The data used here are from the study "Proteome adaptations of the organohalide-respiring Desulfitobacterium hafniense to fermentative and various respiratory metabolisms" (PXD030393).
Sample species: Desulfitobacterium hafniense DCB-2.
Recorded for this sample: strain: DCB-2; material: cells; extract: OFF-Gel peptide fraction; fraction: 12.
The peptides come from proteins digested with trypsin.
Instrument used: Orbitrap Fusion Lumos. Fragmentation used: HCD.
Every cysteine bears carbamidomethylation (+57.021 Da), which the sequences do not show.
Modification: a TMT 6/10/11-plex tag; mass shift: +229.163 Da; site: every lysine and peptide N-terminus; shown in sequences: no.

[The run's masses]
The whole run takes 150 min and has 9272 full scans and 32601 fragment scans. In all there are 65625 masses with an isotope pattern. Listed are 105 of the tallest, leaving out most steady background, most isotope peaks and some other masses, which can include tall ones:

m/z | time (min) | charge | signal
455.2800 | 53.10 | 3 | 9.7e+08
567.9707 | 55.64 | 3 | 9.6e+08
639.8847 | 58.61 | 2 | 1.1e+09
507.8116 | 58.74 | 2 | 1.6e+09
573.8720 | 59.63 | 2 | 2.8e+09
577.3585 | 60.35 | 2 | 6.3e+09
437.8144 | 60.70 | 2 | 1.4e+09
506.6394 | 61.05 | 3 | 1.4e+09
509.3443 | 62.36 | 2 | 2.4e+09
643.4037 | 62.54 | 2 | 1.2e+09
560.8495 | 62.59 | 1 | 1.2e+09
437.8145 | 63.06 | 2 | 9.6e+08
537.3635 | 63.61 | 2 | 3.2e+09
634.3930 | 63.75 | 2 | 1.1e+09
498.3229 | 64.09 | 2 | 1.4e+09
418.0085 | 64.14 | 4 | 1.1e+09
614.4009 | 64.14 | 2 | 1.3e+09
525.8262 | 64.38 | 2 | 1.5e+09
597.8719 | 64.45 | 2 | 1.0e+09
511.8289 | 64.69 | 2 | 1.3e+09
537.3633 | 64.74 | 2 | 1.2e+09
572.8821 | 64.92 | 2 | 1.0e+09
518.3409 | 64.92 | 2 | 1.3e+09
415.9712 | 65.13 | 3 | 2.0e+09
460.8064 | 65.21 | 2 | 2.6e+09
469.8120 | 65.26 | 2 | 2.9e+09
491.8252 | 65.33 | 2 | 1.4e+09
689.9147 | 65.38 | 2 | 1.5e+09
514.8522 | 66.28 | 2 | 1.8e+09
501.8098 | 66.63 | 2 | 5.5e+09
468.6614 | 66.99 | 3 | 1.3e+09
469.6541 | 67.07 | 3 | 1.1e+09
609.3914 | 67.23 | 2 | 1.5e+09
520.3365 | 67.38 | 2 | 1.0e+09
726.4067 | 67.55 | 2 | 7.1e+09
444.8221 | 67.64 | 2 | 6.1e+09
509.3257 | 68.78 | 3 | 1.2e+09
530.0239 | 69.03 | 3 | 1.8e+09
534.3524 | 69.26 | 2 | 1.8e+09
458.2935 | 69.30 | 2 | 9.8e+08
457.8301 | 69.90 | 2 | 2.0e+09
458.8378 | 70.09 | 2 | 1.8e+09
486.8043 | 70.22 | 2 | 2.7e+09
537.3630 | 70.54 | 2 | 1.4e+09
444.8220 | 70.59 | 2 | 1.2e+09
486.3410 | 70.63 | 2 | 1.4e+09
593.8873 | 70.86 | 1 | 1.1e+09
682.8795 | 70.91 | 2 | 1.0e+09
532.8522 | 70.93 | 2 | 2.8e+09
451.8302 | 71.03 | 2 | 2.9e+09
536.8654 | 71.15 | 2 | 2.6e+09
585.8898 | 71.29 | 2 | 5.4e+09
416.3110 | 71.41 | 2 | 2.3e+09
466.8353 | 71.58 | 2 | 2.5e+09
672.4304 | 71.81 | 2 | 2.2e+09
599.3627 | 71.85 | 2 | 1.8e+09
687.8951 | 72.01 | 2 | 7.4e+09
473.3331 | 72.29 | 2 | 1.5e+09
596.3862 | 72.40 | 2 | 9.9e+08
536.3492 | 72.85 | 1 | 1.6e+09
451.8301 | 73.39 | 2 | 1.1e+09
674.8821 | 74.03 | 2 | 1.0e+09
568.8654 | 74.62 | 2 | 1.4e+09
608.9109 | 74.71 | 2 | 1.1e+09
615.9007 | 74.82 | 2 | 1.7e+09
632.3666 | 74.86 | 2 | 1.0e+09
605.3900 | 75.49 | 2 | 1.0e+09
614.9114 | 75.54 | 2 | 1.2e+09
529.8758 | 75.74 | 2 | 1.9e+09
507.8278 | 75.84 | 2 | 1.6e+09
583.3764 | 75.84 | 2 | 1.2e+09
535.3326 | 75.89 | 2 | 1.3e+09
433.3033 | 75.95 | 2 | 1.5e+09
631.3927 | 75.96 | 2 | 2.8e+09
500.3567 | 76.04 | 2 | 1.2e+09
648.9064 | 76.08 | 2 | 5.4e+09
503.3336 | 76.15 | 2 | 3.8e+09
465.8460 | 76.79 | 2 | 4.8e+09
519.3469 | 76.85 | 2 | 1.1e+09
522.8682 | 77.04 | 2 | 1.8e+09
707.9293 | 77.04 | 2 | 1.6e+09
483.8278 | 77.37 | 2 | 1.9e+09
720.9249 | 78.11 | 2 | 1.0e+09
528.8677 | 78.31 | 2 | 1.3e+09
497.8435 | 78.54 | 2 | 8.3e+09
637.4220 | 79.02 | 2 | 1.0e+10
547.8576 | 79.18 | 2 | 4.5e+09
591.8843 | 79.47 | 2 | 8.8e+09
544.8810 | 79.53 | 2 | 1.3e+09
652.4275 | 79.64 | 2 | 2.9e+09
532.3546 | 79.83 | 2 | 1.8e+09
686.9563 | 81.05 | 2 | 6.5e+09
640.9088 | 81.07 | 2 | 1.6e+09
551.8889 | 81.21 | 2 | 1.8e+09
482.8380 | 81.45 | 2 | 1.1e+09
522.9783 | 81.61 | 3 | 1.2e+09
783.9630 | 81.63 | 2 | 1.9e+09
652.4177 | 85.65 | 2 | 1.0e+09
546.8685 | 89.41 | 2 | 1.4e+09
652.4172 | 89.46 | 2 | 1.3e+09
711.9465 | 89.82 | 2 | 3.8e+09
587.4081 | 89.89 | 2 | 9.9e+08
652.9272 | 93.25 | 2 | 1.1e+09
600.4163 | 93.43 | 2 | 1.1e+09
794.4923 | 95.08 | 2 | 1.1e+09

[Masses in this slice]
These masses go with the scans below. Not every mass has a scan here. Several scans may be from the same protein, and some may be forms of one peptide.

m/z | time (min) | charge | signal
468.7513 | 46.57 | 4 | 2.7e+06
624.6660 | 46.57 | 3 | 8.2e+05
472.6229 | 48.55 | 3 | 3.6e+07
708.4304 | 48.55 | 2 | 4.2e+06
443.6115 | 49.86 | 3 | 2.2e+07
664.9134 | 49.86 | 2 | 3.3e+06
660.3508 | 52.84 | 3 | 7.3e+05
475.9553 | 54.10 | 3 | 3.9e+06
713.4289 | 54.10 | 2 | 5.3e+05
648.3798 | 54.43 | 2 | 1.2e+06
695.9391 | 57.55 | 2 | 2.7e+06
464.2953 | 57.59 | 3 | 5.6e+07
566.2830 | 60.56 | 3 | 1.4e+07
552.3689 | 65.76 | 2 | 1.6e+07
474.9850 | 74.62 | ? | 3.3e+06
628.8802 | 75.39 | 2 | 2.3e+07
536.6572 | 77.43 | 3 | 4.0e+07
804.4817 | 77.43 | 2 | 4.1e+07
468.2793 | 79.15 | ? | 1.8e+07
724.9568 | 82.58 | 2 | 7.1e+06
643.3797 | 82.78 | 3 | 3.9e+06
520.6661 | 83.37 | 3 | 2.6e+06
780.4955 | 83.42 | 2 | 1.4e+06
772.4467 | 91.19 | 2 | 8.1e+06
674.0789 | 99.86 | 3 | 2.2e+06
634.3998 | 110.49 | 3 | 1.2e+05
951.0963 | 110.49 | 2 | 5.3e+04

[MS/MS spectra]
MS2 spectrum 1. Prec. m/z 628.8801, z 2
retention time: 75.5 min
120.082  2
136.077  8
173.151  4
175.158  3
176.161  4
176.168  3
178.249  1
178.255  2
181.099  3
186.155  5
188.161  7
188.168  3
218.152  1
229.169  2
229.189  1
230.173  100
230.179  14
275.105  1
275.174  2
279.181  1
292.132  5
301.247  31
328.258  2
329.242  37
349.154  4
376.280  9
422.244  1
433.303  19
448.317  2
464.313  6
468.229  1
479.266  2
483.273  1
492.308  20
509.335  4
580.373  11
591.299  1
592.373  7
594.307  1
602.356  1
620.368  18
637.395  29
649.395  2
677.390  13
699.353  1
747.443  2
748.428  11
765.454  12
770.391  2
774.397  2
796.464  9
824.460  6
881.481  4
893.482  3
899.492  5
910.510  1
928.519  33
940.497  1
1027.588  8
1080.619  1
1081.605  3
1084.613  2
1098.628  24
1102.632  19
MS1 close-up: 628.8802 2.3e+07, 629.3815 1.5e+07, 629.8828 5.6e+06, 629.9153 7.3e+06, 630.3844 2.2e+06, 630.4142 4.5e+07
Annotation: y1 (376.280), y2 (433.303), y3 (580.373), y4 (637.395), y5 (765.454), y6 (928.519), b1 (329.242), b2 (492.308), b3 (620.368), b4 (677.390), b5 (824.460), b6 (881.481), y5-NH3 (748.428), b3-H2O (602.356), a1 (301.247), a2 (464.313), a3 (592.373), a4 (649.395), a5 (796.464), internal YQ (292.132), internal YQG (349.154), imm F (120.082), imm Y (136.077), tag ion (230.173)
Top hit: VYQGFGK (0.99)
Protein: Aconitate hydratase domain protein (Dhaf_1133, B8FZW9)

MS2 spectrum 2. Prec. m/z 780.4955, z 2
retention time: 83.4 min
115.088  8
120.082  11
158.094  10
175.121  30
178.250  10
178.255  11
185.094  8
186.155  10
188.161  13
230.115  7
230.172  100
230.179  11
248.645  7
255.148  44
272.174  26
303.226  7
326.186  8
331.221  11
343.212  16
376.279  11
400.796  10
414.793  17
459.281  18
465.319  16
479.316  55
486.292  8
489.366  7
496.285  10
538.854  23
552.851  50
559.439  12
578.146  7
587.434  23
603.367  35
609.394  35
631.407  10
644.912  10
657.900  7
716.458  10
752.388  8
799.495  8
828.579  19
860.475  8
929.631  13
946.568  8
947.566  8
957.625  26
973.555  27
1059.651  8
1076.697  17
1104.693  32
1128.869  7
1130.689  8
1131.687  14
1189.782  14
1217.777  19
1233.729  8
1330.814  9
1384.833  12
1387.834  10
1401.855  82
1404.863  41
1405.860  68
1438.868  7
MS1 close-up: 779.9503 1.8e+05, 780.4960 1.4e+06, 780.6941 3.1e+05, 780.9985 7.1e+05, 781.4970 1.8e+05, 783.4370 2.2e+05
Annotation: y1 (175.121), y2 (272.174), y3 (343.212), y5 (603.367), y7 (860.475), y8 (973.555), b1 (587.434), b3 (828.579), b4 (957.625), b4^2+ (479.316), b5 (1104.693), b5^2+ (552.851), b6 (1217.777), b6^2+ (609.394), b7^2+ (644.912), y1-NH3 (158.094), y2-NH3 (255.148), y3-NH3 (326.186), a1 (559.439), a4 (929.631), a5 (1076.697), a6 (1189.782), imm F (120.082), tag ion (230.172)
Top hit: KLQEFLAPR (0.99)
Protein: Histidine--tRNA ligase (hisS, B8FQR7)

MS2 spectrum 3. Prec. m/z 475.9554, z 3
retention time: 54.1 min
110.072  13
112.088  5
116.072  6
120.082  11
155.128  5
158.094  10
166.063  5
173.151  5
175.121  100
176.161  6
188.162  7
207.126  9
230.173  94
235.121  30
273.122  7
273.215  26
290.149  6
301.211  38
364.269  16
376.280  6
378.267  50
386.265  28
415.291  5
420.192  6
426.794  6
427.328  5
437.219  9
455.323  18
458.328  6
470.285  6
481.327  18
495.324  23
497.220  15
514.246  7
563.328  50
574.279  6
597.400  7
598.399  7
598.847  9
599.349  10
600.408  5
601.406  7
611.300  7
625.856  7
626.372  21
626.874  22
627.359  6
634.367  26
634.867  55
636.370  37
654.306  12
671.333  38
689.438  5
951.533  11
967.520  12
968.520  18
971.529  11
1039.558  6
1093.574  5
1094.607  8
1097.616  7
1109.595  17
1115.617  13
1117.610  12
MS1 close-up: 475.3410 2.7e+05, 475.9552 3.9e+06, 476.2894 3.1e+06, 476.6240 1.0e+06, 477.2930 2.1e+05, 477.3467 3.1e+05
Annotation: y1 (175.121), y2 (290.149), y3 (437.219), y4 (574.279), y5 (671.333), y7^2+ (563.328), b1 (301.211), b3^2+ (378.267), b4^2+ (426.794), b5^2+ (495.324), b7^2+ (626.372), y1-NH3 (158.094), y2-NH3 (273.122), y3-NH3 (420.192), y5-NH3 (654.306), a1 (273.215), parent-NH3^3+ (470.285), internal PH-CO (207.126), internal PH (235.121), internal PK-CO (427.328), internal PK (455.323), internal PHFD (497.220), internal PKPH (689.438), internal PKPHFD (951.533), imm H (110.072), imm R-NH3 (112.088), imm F (120.082), tag ion (230.173), b7^2+ isotope (626.874)
Top hit: APKPHFDR (0.99)
Protein: 2,3-bisphosphoglycerate-independent phosphoglycerate mutase (gpmI, B8FXW0)

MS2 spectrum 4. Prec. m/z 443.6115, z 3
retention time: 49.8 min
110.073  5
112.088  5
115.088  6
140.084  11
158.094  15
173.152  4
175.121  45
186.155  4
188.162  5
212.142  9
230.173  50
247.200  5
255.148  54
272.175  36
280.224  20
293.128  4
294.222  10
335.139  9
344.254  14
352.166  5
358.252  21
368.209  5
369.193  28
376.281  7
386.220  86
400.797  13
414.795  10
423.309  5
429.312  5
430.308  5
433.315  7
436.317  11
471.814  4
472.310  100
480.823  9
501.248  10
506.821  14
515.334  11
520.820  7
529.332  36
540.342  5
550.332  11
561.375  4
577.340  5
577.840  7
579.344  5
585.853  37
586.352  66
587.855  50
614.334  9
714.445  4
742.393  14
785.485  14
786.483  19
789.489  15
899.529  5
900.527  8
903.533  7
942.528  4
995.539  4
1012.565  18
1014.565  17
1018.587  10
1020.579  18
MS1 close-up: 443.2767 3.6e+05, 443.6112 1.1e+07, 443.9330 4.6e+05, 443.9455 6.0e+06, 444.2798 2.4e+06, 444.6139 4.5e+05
Annotation: y1 (175.121), y2 (272.175), y3 (386.220), y4 (501.248), y5 (614.334), y6 (742.393), b1^2+ (294.222), b2^2+ (358.252), b3^2+ (414.795), b4^2+ (472.310), b5^2+ (529.332), y1-NH3 (158.094), y2-NH3 (255.148), y3-H2O (368.209), y3-NH3 (369.193), b5-NH3^2+ (520.820), imm R-NH3 (112.088), tag ion (230.173)
Top hit: KQLDNPR (0.99)
Protein: Aconitate hydratase domain protein (Dhaf_1133, B8FZW9)

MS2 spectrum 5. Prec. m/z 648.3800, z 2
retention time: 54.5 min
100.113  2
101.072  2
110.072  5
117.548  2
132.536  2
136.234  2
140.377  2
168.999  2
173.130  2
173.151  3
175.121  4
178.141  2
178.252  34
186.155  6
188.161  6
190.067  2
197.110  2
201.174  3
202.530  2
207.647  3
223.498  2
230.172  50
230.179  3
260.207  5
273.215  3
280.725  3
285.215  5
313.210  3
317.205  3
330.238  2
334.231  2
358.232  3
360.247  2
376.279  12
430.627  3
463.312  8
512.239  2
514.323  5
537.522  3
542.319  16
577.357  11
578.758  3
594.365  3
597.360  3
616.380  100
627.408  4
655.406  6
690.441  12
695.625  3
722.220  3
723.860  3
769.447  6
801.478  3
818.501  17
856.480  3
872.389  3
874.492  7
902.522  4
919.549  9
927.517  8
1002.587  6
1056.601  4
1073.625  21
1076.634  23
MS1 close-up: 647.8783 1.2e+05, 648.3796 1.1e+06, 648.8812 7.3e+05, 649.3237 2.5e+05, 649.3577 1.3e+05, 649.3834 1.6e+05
Annotation: y1 (376.279), y2 (463.312), y3 (577.357), y4 (690.441), y5 (818.501), y6 (919.549), y5-NH3 (801.478), y6-NH3 (902.522), b3-CH4SO (542.319), b4-CH4SO (655.406), b5-CH4SO (769.447), b6-CH4SO (856.480), parent-CH4SO^2+ (616.380), imm Q (101.072), tag ion (230.172)
Top hit: M(ox)TQLNSK (0.99)
Protein: 2,3-bisphosphoglycerate-independent phosphoglycerate mutase (gpmI, B8FXW0)

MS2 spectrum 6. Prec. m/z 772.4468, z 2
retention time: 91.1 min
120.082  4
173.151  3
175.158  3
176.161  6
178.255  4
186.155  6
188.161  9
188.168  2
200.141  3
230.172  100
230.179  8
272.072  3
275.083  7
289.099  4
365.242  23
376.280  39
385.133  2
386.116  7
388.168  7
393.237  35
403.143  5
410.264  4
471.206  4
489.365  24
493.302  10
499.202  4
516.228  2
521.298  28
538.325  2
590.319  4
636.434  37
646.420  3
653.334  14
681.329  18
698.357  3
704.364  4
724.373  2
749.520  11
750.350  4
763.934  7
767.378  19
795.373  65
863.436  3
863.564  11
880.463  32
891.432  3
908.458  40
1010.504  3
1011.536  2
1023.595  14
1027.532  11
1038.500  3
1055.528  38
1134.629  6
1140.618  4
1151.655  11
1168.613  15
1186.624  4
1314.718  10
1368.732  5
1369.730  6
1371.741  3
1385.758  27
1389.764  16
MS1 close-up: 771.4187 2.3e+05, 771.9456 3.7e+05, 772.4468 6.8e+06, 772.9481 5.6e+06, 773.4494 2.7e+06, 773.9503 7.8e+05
Annotation: y1 (376.280), y2 (489.365), y3 (636.434), y4 (749.520), y5 (863.564), y6 (1023.595), y7 (1151.655), b1 (393.237), b2 (521.298), b3 (681.329), b4 (795.373), b5 (908.458), b6 (1055.528), b7 (1168.613), y7-NH3 (1134.629), b5-NH3 (891.432), b6-NH3 (1038.500), a1 (365.242), a2 (493.302), a3 (653.334), a4 (767.378), a5 (880.463), a6 (1027.532), a7 (1140.618), parent-NH3^2+ (763.934), internal CN (275.083), internal QC (289.099), internal CNI (388.168), internal QCN (403.143), internal QCNI (516.228), imm F (120.082), tag ion (230.172)
Top hit: YQCNIFLK (0.99)
Protein: L-threonine dehydratase (ilvA, B8FYH6)

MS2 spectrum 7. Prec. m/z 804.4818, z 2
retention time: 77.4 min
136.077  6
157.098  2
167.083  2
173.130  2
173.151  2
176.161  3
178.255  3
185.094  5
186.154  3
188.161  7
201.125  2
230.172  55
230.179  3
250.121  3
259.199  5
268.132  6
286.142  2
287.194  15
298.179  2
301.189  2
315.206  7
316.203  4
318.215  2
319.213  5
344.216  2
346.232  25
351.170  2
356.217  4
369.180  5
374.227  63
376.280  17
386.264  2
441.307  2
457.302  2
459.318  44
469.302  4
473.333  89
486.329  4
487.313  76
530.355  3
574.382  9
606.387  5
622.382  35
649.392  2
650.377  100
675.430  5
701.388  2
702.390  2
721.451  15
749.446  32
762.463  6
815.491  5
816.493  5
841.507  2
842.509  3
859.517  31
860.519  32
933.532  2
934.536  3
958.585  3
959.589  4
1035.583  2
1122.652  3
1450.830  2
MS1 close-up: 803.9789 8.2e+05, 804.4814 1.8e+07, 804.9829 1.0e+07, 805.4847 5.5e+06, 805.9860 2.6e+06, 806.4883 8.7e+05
Annotation: y1 (376.280), y2 (473.333), y3 (574.382), y4 (675.430), y5 (762.463), y6 (859.517), y7 (958.585), b1 (287.194), b2 (374.227), b3 (487.313), b4 (650.377), b5 (749.446), b7 (933.532), y6-H2O (841.507), b2-H2O (356.217), b3-H2O (469.302), a1 (259.199), a2 (346.232), a3 (459.318), a4 (622.382), a5 (721.451), internal PS-CO (157.098), internal PS-H2O (167.083), internal SI-CO (173.130), internal PS (185.094), internal SI (201.125), internal PST-H2O (268.132), internal PST (286.142), imm Y (136.077), tag ion (230.172), y6 isotope (860.519)
Top hit: GSIYVPSTTPK (0.99)
Protein: L-threonine dehydratase (ilvA, B8FYH6)

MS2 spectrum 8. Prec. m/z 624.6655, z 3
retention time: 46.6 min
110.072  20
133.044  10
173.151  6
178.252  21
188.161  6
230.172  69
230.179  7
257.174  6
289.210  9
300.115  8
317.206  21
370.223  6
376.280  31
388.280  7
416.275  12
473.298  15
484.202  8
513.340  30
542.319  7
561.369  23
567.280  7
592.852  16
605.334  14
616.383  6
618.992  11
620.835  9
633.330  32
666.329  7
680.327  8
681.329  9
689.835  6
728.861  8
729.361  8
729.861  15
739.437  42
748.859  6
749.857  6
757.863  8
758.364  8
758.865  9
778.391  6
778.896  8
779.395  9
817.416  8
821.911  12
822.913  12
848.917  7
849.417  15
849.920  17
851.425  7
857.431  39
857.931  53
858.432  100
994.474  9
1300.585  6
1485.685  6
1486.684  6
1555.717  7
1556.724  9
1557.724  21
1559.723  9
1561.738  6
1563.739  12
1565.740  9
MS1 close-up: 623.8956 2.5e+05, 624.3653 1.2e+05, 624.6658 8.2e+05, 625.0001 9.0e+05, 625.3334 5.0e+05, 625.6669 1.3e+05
Annotation: y1 (376.280), y2 (513.340), y2^2+ (257.174), y4 (739.437), y4^2+ (370.223), y10^2+ (728.861), y11^2+ (778.391), b1 (317.206), b2 (416.275), b3 (473.298), b4 (633.330), b6 (817.416), b8^2+ (567.280), b10^2+ (680.327), b11^2+ (748.859), a1 (289.210), a2 (388.280), a4 (605.334), parent-NH3^3+ (618.992), imm H (110.072), imm C(cam) (133.044), tag ion (230.172), y10^2+ isotope (729.361), y11^2+ isotope (778.896), y11^2+ 2nd isotope (779.395)
Top hit: SVGCPSCRPEHK (0.99)
Protein: Histidine--tRNA ligase (hisS, B8FQR7)

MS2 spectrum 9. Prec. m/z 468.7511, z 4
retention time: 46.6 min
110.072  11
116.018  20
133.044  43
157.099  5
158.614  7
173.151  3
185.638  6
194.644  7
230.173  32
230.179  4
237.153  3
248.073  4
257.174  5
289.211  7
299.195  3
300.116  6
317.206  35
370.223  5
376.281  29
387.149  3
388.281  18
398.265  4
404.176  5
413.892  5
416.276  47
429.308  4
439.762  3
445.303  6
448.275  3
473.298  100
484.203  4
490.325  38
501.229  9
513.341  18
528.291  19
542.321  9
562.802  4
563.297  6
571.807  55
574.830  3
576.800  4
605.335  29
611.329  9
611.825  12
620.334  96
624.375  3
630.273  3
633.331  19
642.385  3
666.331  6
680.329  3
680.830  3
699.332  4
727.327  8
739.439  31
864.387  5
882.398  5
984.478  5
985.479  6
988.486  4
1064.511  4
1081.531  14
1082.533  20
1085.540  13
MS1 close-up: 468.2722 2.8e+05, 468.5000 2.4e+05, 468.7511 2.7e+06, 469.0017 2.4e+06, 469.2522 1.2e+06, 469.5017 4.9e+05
Same neutral mass as scan 8, in a different charge state and at about the same time. Recurring here: scan 8's b3, b4, b10^2+, y1, y2, y2^2+, y4 and y4^2+.
Annotation: y1 (376.281), y2 (513.341), y2^2+ (257.174), y3 (642.385), y4 (739.439), y4^2+ (370.223), y5^2+ (448.275), y6^2+ (528.291), y7^2+ (571.807), y8^2+ (620.334), y8^3+ (413.892), b1 (317.206), b2 (416.276), b3 (473.298), b4 (633.331), b10^2+ (680.329), y3-H2O (624.375), y5-NH3^2+ (439.762), y7-H2O^2+ (562.802), y7-NH3^2+ (563.297), y8-H2O^2+ (611.329), y8-NH3^2+ (611.825), b2-H2O (398.265), a1 (289.211), a2 (388.281), a3 (445.303), a4 (605.335), internal VG (157.099), internal SC (248.073), internal SCR (404.176), internal PSCR (501.229), internal PSCRPE (727.327), imm H (110.072), imm C(cam) (133.044), tag ion (230.173), b10^2+ isotope (680.830)
Top hit: SVGCPSCRPEHK (0.99)
Protein: Histidine--tRNA ligase (hisS, B8FQR7)

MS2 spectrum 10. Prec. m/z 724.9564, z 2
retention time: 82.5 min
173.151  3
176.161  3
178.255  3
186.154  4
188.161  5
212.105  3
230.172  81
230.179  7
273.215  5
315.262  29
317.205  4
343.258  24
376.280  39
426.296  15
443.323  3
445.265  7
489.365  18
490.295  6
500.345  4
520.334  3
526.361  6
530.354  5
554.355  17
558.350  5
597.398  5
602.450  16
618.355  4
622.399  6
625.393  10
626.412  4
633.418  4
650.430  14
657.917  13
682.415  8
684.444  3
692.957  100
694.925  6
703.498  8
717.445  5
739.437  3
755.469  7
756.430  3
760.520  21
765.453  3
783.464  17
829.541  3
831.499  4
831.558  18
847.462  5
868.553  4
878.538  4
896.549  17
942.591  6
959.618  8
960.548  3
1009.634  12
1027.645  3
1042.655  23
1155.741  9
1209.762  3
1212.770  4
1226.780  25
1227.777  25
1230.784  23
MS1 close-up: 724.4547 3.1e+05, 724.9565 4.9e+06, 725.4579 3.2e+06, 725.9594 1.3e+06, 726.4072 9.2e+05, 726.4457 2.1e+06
Annotation: y1 (376.280), y2 (489.365), y3 (602.450), y4 (703.498), y5 (760.520), y6 (831.558), y7 (959.618), b1 (343.258), b2 (490.295), b3 (618.355), b6 (847.462), b7 (960.548), y7-NH3 (942.591), y8-CH4SO (1042.655), b2-CH4SO (426.296), b3-CH4SO (554.355), b4-CH4SO (625.393), b5-CH4SO (682.415), b6-CH4SO (783.464), b7-CH4SO (896.549), b8-CH4SO (1009.634), a1 (315.262), parent-CH4SO^2+ (692.957), tag ion (230.172)
Top hit: LM(ox)QAGTLIK (0.99)
Protein: Aconitate hydratase domain protein (Dhaf_1133, B8FZW9)

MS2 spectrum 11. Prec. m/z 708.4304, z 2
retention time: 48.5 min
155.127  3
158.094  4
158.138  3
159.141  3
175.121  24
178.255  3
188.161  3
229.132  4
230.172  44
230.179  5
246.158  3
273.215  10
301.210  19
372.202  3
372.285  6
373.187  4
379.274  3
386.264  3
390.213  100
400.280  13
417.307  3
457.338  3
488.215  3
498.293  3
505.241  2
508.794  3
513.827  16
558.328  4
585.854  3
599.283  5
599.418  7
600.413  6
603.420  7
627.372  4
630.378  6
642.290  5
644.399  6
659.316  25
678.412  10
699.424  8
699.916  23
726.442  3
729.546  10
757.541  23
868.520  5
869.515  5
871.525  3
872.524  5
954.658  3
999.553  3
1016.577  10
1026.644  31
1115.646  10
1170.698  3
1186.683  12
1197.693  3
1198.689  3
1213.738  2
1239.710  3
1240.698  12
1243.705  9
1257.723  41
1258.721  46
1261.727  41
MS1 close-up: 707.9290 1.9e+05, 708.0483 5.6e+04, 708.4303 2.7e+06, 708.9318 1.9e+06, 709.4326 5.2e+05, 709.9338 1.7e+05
Annotation: y1 (175.121), y2 (246.158), y4 (390.213), y5 (505.241), y7 (659.316), y8 (1016.577), y8^2+ (508.794), y9 (1115.646), y9^2+ (558.328), b1 (301.210), b2 (400.280), b3 (757.541), b6 (1026.644), b6^2+ (513.827), b8 (1170.698), b8^2+ (585.854), y1-NH3 (158.094), y2-NH3 (229.132), y4-H2O (372.202), y4-NH3 (373.187), y5-NH3 (488.215), y7-NH3 (642.290), y8-NH3 (999.553), a1 (273.215), a2 (372.285), a3 (729.546), parent-H2O^2+ (699.424), parent-NH3^2+ (699.916), internal VK (457.338), internal KPGD (627.372), tag ion (230.172)
Top hit: AVKPGDGSAR (0.99)
Protein: Aconitate hydratase domain protein (Dhaf_1133, B8FZW9)

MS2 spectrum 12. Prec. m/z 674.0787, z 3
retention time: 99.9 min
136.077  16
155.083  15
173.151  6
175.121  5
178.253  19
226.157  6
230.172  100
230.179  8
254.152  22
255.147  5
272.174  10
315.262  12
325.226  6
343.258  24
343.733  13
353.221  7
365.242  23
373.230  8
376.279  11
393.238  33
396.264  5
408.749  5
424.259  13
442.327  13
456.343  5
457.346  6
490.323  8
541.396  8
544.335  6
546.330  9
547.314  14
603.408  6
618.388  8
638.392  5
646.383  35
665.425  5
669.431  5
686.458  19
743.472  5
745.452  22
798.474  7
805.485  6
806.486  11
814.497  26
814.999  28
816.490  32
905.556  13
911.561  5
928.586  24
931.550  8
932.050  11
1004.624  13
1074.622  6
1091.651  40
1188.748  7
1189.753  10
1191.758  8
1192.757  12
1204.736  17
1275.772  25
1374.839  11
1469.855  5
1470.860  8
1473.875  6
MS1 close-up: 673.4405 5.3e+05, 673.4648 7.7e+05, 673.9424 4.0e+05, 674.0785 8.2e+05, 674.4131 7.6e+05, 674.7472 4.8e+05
Annotation: y1 (175.121), y2 (272.174), y4 (686.458), y4^2+ (343.733), y6 (928.586), y7 (1091.651), y7^2+ (546.330), y8 (1204.736), y9 (1275.772), y9^2+ (638.392), y10 (1374.839), y13^2+ (814.497), b1 (393.238), b3 (547.314), b4 (646.383), b5 (745.452), b6 (816.490), y2-NH3 (255.147), y4-NH3 (669.431), y13-H2O^2+ (805.485), b6-H2O (798.474), b7-H2O (911.561), b8-H2O (1074.622), a1 (365.242), a4 (618.388), internal PG (155.083), internal PGV (254.152), internal PGVV (353.221), internal PGVVA (424.259), internal EGK (544.335), imm Y (136.077), tag ion (230.172), y13^2+ isotope (814.999)
Top hit: YPGVVAIYLEGKPR (0.99)
Protein: Aconitate hydratase domain protein (Dhaf_1133, B8FZW9)

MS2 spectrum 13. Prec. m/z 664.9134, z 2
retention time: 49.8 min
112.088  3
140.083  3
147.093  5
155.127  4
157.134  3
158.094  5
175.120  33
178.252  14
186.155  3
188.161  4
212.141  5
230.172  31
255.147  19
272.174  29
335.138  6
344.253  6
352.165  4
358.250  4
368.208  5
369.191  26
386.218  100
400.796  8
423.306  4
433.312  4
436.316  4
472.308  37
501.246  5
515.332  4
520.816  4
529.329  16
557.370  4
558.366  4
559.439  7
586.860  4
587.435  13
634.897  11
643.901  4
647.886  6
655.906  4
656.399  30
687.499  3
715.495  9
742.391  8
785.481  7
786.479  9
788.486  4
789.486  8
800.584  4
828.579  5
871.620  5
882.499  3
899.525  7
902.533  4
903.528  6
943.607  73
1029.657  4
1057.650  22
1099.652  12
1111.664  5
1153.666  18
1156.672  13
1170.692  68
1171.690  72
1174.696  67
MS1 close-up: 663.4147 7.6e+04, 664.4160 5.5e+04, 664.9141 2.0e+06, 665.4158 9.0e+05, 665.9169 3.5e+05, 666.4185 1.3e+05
The same neutral mass as scan 4, at another charge and at about the same time. The peaks in common include that scan's b4^2+, b5^2+, y1, y2, y3, y4 and y6.
Annotation: y1 (175.120), y2 (272.174), y3 (386.218), y4 (501.246), y6 (742.391), b1 (587.435), b2 (715.495), b3 (828.579), b4 (943.607), b4^2+ (472.308), b5 (1057.650), b5^2+ (529.329), y1-NH3 (158.094), y2-NH3 (255.147), y3-H2O (368.208), y3-NH3 (369.191), b5-NH3^2+ (520.816), a1 (559.439), a2 (687.499), a3 (800.584), a5 (1029.657), parent-H2O^2+ (655.906), parent-NH3^2+ (656.399), imm R-NH3 (112.088), tag ion (230.172)
Top hit: KQLDNPR (0.99)
Protein: Aconitate hydratase domain protein (Dhaf_1133, B8FZW9)

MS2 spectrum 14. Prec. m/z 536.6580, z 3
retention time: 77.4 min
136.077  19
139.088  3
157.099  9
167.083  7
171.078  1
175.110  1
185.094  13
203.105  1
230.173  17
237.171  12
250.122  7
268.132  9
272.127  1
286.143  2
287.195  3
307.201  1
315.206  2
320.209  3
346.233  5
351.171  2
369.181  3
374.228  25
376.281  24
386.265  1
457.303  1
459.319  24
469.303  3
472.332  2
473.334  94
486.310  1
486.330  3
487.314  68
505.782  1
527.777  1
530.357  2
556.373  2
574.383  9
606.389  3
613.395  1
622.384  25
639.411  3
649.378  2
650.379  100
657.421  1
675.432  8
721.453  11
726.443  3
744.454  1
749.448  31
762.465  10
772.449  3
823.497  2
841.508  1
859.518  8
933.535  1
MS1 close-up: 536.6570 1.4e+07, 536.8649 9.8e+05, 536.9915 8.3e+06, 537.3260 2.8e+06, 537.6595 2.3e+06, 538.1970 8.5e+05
The same neutral mass as scan 7, at another charge and at about the same time. Recurring here: scan 7's b5, b7, y1, y2, y3, y4, y5 and y6.
Annotation: y1 (376.281), y2 (473.334), y2^2+ (237.171), y3 (574.383), y4 (675.432), y5 (762.465), y6 (859.518), b1 (287.195), b2 (374.228), b3 (487.314), b4 (650.379), b5 (749.448), b7 (933.535), y3-H2O (556.373), y4-H2O (657.421), y5-H2O (744.454), y6-H2O (841.508), b3-H2O (469.303), a2 (346.233), a3 (459.319), a4 (622.384), a5 (721.453), internal PS-CO (157.099), internal PS-H2O (167.083), internal TT-CO (175.110), internal PS (185.094), internal TT (203.105), internal PST-H2O (268.132), internal PST (286.143), imm Y (136.077), tag ion (230.173)
Top hit: GSIYVPSTTPK (0.99)
Protein: L-threonine dehydratase (ilvA, B8FYH6)

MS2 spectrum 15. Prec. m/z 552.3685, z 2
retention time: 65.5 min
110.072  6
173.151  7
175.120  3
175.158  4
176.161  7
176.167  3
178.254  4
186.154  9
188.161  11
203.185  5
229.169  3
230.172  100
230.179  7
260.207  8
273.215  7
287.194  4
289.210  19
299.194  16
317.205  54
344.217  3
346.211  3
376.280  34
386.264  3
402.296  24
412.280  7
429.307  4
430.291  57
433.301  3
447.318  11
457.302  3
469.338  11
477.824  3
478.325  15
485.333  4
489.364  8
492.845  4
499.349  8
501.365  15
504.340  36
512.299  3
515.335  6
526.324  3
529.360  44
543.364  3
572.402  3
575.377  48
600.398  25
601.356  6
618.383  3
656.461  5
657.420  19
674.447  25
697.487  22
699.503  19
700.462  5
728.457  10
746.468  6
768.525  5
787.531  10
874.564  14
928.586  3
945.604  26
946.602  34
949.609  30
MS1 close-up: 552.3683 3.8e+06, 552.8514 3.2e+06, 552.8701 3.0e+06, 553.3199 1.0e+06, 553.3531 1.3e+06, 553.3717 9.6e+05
Annotation: y1 (376.280), y2 (447.318), y3 (504.340), y4 (575.377), y5 (674.447), y6 (787.531), b1 (317.205), b2 (430.291), b3 (529.360), b4 (600.398), b5 (657.420), b6 (728.457), y2-H2O (429.307), b2-H2O (412.280), a1 (289.210), a2 (402.296), a3 (501.365), a4 (572.402), a6 (700.462), parent-H2O^2+ (543.364), tag ion (230.172)
Top hit: SLVAGAK (0.99)
Protein: Aconitate hydratase domain protein (Dhaf_1133, B8FZW9)

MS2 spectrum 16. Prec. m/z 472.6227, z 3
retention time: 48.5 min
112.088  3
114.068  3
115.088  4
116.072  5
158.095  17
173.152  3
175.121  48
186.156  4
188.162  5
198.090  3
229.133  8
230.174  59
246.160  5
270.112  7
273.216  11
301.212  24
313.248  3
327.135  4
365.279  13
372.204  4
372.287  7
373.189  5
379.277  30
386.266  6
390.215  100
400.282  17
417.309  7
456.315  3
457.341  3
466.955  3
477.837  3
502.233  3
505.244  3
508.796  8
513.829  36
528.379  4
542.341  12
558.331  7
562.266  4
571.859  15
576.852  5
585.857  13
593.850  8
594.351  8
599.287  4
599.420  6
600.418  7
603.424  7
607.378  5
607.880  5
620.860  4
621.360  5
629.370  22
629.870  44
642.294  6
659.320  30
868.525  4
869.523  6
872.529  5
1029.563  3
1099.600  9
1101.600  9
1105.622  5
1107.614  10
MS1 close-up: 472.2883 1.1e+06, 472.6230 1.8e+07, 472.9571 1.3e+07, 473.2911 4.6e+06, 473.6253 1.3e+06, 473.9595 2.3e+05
The same neutral mass as scan 11, in a different charge state and at about the same time. Recurring here: that scan's b8^2+, y1, y2, y4, y5, y7, y8^2+ and y9^2+.
Annotation: y1 (175.121), y2 (246.160), y4 (390.215), y5 (505.244), y6 (562.266), y7 (659.320), y8^2+ (508.796), y9^2+ (558.331), b1 (301.212), b2 (400.282), b3^2+ (379.277), b5^2+ (456.315), b6^2+ (513.829), b7^2+ (542.341), b8^2+ (585.857), y1-NH3 (158.095), y2-NH3 (229.133), y4-H2O (372.204), y4-NH3 (373.189), y7-NH3 (642.294), b8-H2O^2+ (576.852), a1 (273.216), a2 (372.287), internal PGD (270.112), internal PGDG (327.135), internal VK (457.341), imm R-NH3 (112.088), tag ion (230.174)
Top hit: AVKPGDGSAR (0.99)
Protein: Aconitate hydratase domain protein (Dhaf_1133, B8FZW9)

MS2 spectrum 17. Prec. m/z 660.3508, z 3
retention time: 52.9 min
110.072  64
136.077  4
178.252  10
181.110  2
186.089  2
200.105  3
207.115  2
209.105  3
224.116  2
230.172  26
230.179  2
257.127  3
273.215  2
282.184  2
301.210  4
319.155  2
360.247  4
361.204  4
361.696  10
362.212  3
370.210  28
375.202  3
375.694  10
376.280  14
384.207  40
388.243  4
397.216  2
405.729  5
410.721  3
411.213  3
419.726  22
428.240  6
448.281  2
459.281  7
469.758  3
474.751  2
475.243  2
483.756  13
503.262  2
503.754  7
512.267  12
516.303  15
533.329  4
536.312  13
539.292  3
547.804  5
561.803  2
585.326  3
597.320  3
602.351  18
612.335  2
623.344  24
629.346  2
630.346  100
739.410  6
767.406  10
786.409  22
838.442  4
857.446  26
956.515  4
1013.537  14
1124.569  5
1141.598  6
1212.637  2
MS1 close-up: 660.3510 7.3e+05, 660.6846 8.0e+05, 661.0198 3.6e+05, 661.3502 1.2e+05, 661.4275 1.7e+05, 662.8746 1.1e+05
Annotation: y1 (376.280), y2 (536.312), y3 (623.344), y4 (786.409), y5 (857.446), y6 (956.515), y7 (1013.537), y8 (1141.598), y9 (1212.637), b1 (301.210), b2 (388.243), b3 (459.281), b4 (516.303), b5 (630.346), b6 (767.406), b6^2+ (384.207), b7 (838.442), b7^2+ (419.726), b8^2+ (483.756), b9^2+ (512.267), b10^2+ (561.803), b11^2+ (597.320), y6-H2O^2+ (469.758), y8-NH3 (1124.569), b5-H2O (612.335), b6-H2O^2+ (375.202), b6-NH3^2+ (375.694), b7-H2O^2+ (410.721), b7-NH3^2+ (411.213), b8-H2O^2+ (474.751), b8-NH3^2+ (475.243), b9-H2O^2+ (503.262), b9-NH3^2+ (503.754), a1 (273.215), a2 (360.247), a5 (602.351), a6 (739.410), internal HA-CO (181.110), internal QG (186.089), internal AQ (200.105), internal HA (209.105), internal AQG (257.127), imm H (110.072), imm Y (136.077), tag ion (230.172)
Top hit: ASAGNHAQGVAYSCK (0.99)
Protein: L-threonine dehydratase (ilvA, B8FYH6)

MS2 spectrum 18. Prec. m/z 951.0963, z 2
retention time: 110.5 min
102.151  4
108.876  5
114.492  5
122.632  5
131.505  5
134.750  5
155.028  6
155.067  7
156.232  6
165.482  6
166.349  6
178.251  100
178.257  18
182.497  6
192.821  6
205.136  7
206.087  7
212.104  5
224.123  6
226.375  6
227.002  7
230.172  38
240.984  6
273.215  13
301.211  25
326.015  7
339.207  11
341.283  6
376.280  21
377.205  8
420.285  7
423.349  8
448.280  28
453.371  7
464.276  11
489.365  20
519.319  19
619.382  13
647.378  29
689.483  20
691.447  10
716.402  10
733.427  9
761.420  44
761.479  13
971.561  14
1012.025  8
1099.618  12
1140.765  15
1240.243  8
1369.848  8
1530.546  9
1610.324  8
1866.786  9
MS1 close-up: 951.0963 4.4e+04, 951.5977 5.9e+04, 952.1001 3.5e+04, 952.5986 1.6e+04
Annotation: y1 (376.280), y2 (489.365), y4 (689.483), y8 (1140.765), b1 (301.211), b2 (448.280), b3 (519.319), b4 (647.378), b5 (761.420), b7 (971.561), b8 (1099.618), a1 (273.215), a2 (420.285), a4 (619.382), a5 (733.427), internal PIQ (339.207), tag ion (230.172)
Top hit: AFAQNPIQISILK (0.99)
Protein: serine-type D-Ala-D-Ala carboxypeptidase (Dhaf_3668, B8FQZ8)

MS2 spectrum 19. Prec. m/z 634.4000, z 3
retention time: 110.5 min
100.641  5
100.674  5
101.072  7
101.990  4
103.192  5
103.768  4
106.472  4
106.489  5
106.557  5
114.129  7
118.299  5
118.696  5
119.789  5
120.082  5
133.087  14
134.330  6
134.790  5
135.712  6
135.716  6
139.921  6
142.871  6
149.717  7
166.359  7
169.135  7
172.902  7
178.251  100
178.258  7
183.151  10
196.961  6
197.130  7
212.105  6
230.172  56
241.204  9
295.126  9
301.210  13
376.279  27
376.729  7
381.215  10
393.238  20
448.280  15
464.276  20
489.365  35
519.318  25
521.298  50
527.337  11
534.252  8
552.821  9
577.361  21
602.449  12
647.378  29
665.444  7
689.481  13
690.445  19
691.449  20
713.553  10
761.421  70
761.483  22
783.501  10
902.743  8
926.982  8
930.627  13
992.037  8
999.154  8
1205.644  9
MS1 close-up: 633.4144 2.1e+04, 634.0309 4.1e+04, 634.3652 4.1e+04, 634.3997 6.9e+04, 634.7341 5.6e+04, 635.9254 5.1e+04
The same neutral mass as scan 18, at another charge and at about the same time. Shared peaks include scan 18's b1, b2, b3, b4, b5, y1, y2 and y4.
Annotation: y1 (376.279), y2 (489.365), y3 (602.449), y4 (689.481), y6 (930.627), b1 (301.210), b2 (448.280), b3 (519.318), b4 (647.378), b5 (761.421), imm Q (101.072), imm F (120.082), tag ion (230.172)
Top hit: AFAQNPIQISILK (0.99)
Protein: serine-type D-Ala-D-Ala carboxypeptidase (Dhaf_3668, B8FQZ8)

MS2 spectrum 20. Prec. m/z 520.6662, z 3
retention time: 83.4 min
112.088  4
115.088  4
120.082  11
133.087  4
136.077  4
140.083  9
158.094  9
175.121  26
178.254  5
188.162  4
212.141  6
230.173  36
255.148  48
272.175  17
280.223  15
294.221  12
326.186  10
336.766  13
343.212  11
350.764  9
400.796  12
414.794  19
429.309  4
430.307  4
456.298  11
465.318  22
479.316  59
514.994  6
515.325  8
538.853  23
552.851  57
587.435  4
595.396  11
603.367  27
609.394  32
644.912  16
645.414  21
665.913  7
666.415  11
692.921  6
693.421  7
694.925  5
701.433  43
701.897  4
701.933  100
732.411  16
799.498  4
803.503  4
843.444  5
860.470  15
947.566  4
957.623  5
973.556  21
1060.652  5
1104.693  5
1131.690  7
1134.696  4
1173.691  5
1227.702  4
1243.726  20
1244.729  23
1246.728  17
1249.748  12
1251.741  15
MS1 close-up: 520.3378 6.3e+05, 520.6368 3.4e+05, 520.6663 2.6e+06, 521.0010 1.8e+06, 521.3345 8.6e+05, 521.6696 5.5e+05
The same neutral mass as scan 2, at another charge and at about the same time. Shared peaks include that scan's b6^2+, b7^2+, y1, y2, y3, y5, y7 and y8.
Annotation: y1 (175.121), y2 (272.175), y3 (343.212), y4 (456.298), y5 (603.367), y6 (732.411), y7 (860.470), y8 (973.556), b1 (587.435), b1^2+ (294.221), b2^2+ (350.764), b3^2+ (414.794), b4 (957.623), b4^2+ (479.316), b5 (1104.693), b5^2+ (552.851), b6^2+ (609.394), b7^2+ (644.912), y1-NH3 (158.094), y2-NH3 (255.148), y3-NH3 (326.186), y7-NH3 (843.444), parent-NH3^3+ (514.994), imm R-NH3 (112.088), imm F (120.082), tag ion (230.173), parent-NH3^3+ isotope (515.325), b7^2+ isotope (645.414)
Top hit: KLQEFLAPR (0.99)
Protein: Histidine--tRNA ligase (hisS, B8FQR7)

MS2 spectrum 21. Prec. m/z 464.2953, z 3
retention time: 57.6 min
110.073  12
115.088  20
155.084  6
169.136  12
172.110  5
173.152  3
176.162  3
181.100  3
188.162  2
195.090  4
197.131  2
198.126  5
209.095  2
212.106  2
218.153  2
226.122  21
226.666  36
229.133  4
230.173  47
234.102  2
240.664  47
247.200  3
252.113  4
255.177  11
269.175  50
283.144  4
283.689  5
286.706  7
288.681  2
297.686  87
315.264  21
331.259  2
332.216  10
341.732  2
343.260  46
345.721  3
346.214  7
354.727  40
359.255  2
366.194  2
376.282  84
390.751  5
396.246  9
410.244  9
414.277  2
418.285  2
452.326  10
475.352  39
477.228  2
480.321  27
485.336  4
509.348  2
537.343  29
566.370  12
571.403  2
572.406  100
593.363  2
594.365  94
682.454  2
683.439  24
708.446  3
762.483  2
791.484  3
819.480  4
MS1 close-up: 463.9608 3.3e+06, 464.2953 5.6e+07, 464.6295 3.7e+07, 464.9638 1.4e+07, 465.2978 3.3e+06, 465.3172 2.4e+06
Annotation: y1 (376.282), y2 (475.352), y3 (572.406), y3^2+ (286.706), b1 (343.260), b2 (480.321), b2^2+ (240.664), b3 (537.343), b3^2+ (269.175), b4 (594.365), b4^2+ (297.686), b5^2+ (346.214), b6 (819.480), b6^2+ (410.244), y1-NH3 (359.255), y4-H2O (682.454), y4-NH3 (683.439), y5-NH3^2+ (390.751), b4-H2O^2+ (288.681), a1 (315.264), a2 (452.326), a3 (509.348), a4 (566.370), a6 (791.484), internal GP (155.084), internal PV-CO (169.136), internal HG (195.090), internal PV (197.131), internal PQ-CO (198.126), internal GGP (212.106), internal PQ (226.122), internal HGG (252.113), internal GPQ (283.144), imm H (110.073), tag ion (230.173)
Top hit: LHGGPQPVK (0.99)
Protein: Histidine--tRNA ligase (hisS, B8FQR7)

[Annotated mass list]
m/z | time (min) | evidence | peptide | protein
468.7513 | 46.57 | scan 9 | SVGCPSCRPEHK | hisS
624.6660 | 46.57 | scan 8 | SVGCPSCRPEHK | hisS
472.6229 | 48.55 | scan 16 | AVKPGDGSAR | Aconitate hydratase domain protein (B8FZW9)
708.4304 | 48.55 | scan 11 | AVKPGDGSAR | Aconitate hydratase domain protein (B8FZW9)
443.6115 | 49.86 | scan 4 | KQLDNPR | Aconitate hydratase domain protein (B8FZW9)
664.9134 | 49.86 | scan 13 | KQLDNPR | Aconitate hydratase domain protein (B8FZW9)
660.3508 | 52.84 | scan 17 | ASAGNHAQGVAYSCK | ilvA
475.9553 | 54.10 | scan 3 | APKPHFDR | gpmI
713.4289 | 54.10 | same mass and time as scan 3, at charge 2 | APKPHFDR | gpmI
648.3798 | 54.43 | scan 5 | M(ox)TQLNSK | gpmI
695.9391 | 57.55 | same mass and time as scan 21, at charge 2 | LHGGPQPVK | hisS
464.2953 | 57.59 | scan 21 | LHGGPQPVK | hisS
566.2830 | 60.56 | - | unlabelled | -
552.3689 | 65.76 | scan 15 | SLVAGAK | Aconitate hydratase domain protein (B8FZW9)
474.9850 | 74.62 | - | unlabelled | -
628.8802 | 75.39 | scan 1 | VYQGFGK | Aconitate hydratase domain protein (B8FZW9)
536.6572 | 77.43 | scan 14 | GSIYVPSTTPK | ilvA
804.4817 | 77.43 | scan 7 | GSIYVPSTTPK | ilvA
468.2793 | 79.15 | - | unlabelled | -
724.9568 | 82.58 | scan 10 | LM(ox)QAGTLIK | Aconitate hydratase domain protein (B8FZW9)
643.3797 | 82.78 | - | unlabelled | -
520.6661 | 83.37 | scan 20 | KLQEFLAPR | hisS
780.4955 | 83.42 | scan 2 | KLQEFLAPR | hisS
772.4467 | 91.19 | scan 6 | YQCNIFLK | ilvA
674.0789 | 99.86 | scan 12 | YPGVVAIYLEGKPR | Aconitate hydratase domain protein (B8FZW9)
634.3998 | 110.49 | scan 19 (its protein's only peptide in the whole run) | AFAQNPIQISILK | serine-type D-Ala-D-Ala carboxypeptidase (B8FQZ8) (rests on one peptide)
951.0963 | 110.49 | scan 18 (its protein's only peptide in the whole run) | AFAQNPIQISILK | serine-type D-Ala-D-Ala carboxypeptidase (B8FQZ8) (rests on one peptide)

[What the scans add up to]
- Scans 1, 4, 10, 11, 12, 13, 15 and 16: 6 peptides of Aconitate hydratase domain protein (Dhaf_1133, B8FZW9). These scans cover residues 200-213, 349-355, 428-436, 524-530, 618-624 and 665-674 of its 783 residues.
- Scans 2, 8, 9, 20 and 21: 3 peptides of Histidine--tRNA ligase (hisS, B8FQR7). These scans cover residues 95-103, 165-176 and 178-186 of its 424 residues.
- Scans 3 and 5: 2 peptides of 2,3-bisphosphoglycerate-independent phosphoglycerate mutase (gpmI, B8FXW0). These scans cover residues 26-33 and 162-168 of its 511 residues.
- Scans 6, 7, 14 and 17: 3 peptides of L-threonine dehydratase (ilvA, B8FYH6). These scans cover residues 35-42, 76-90 and 96-106 of its 415 residues.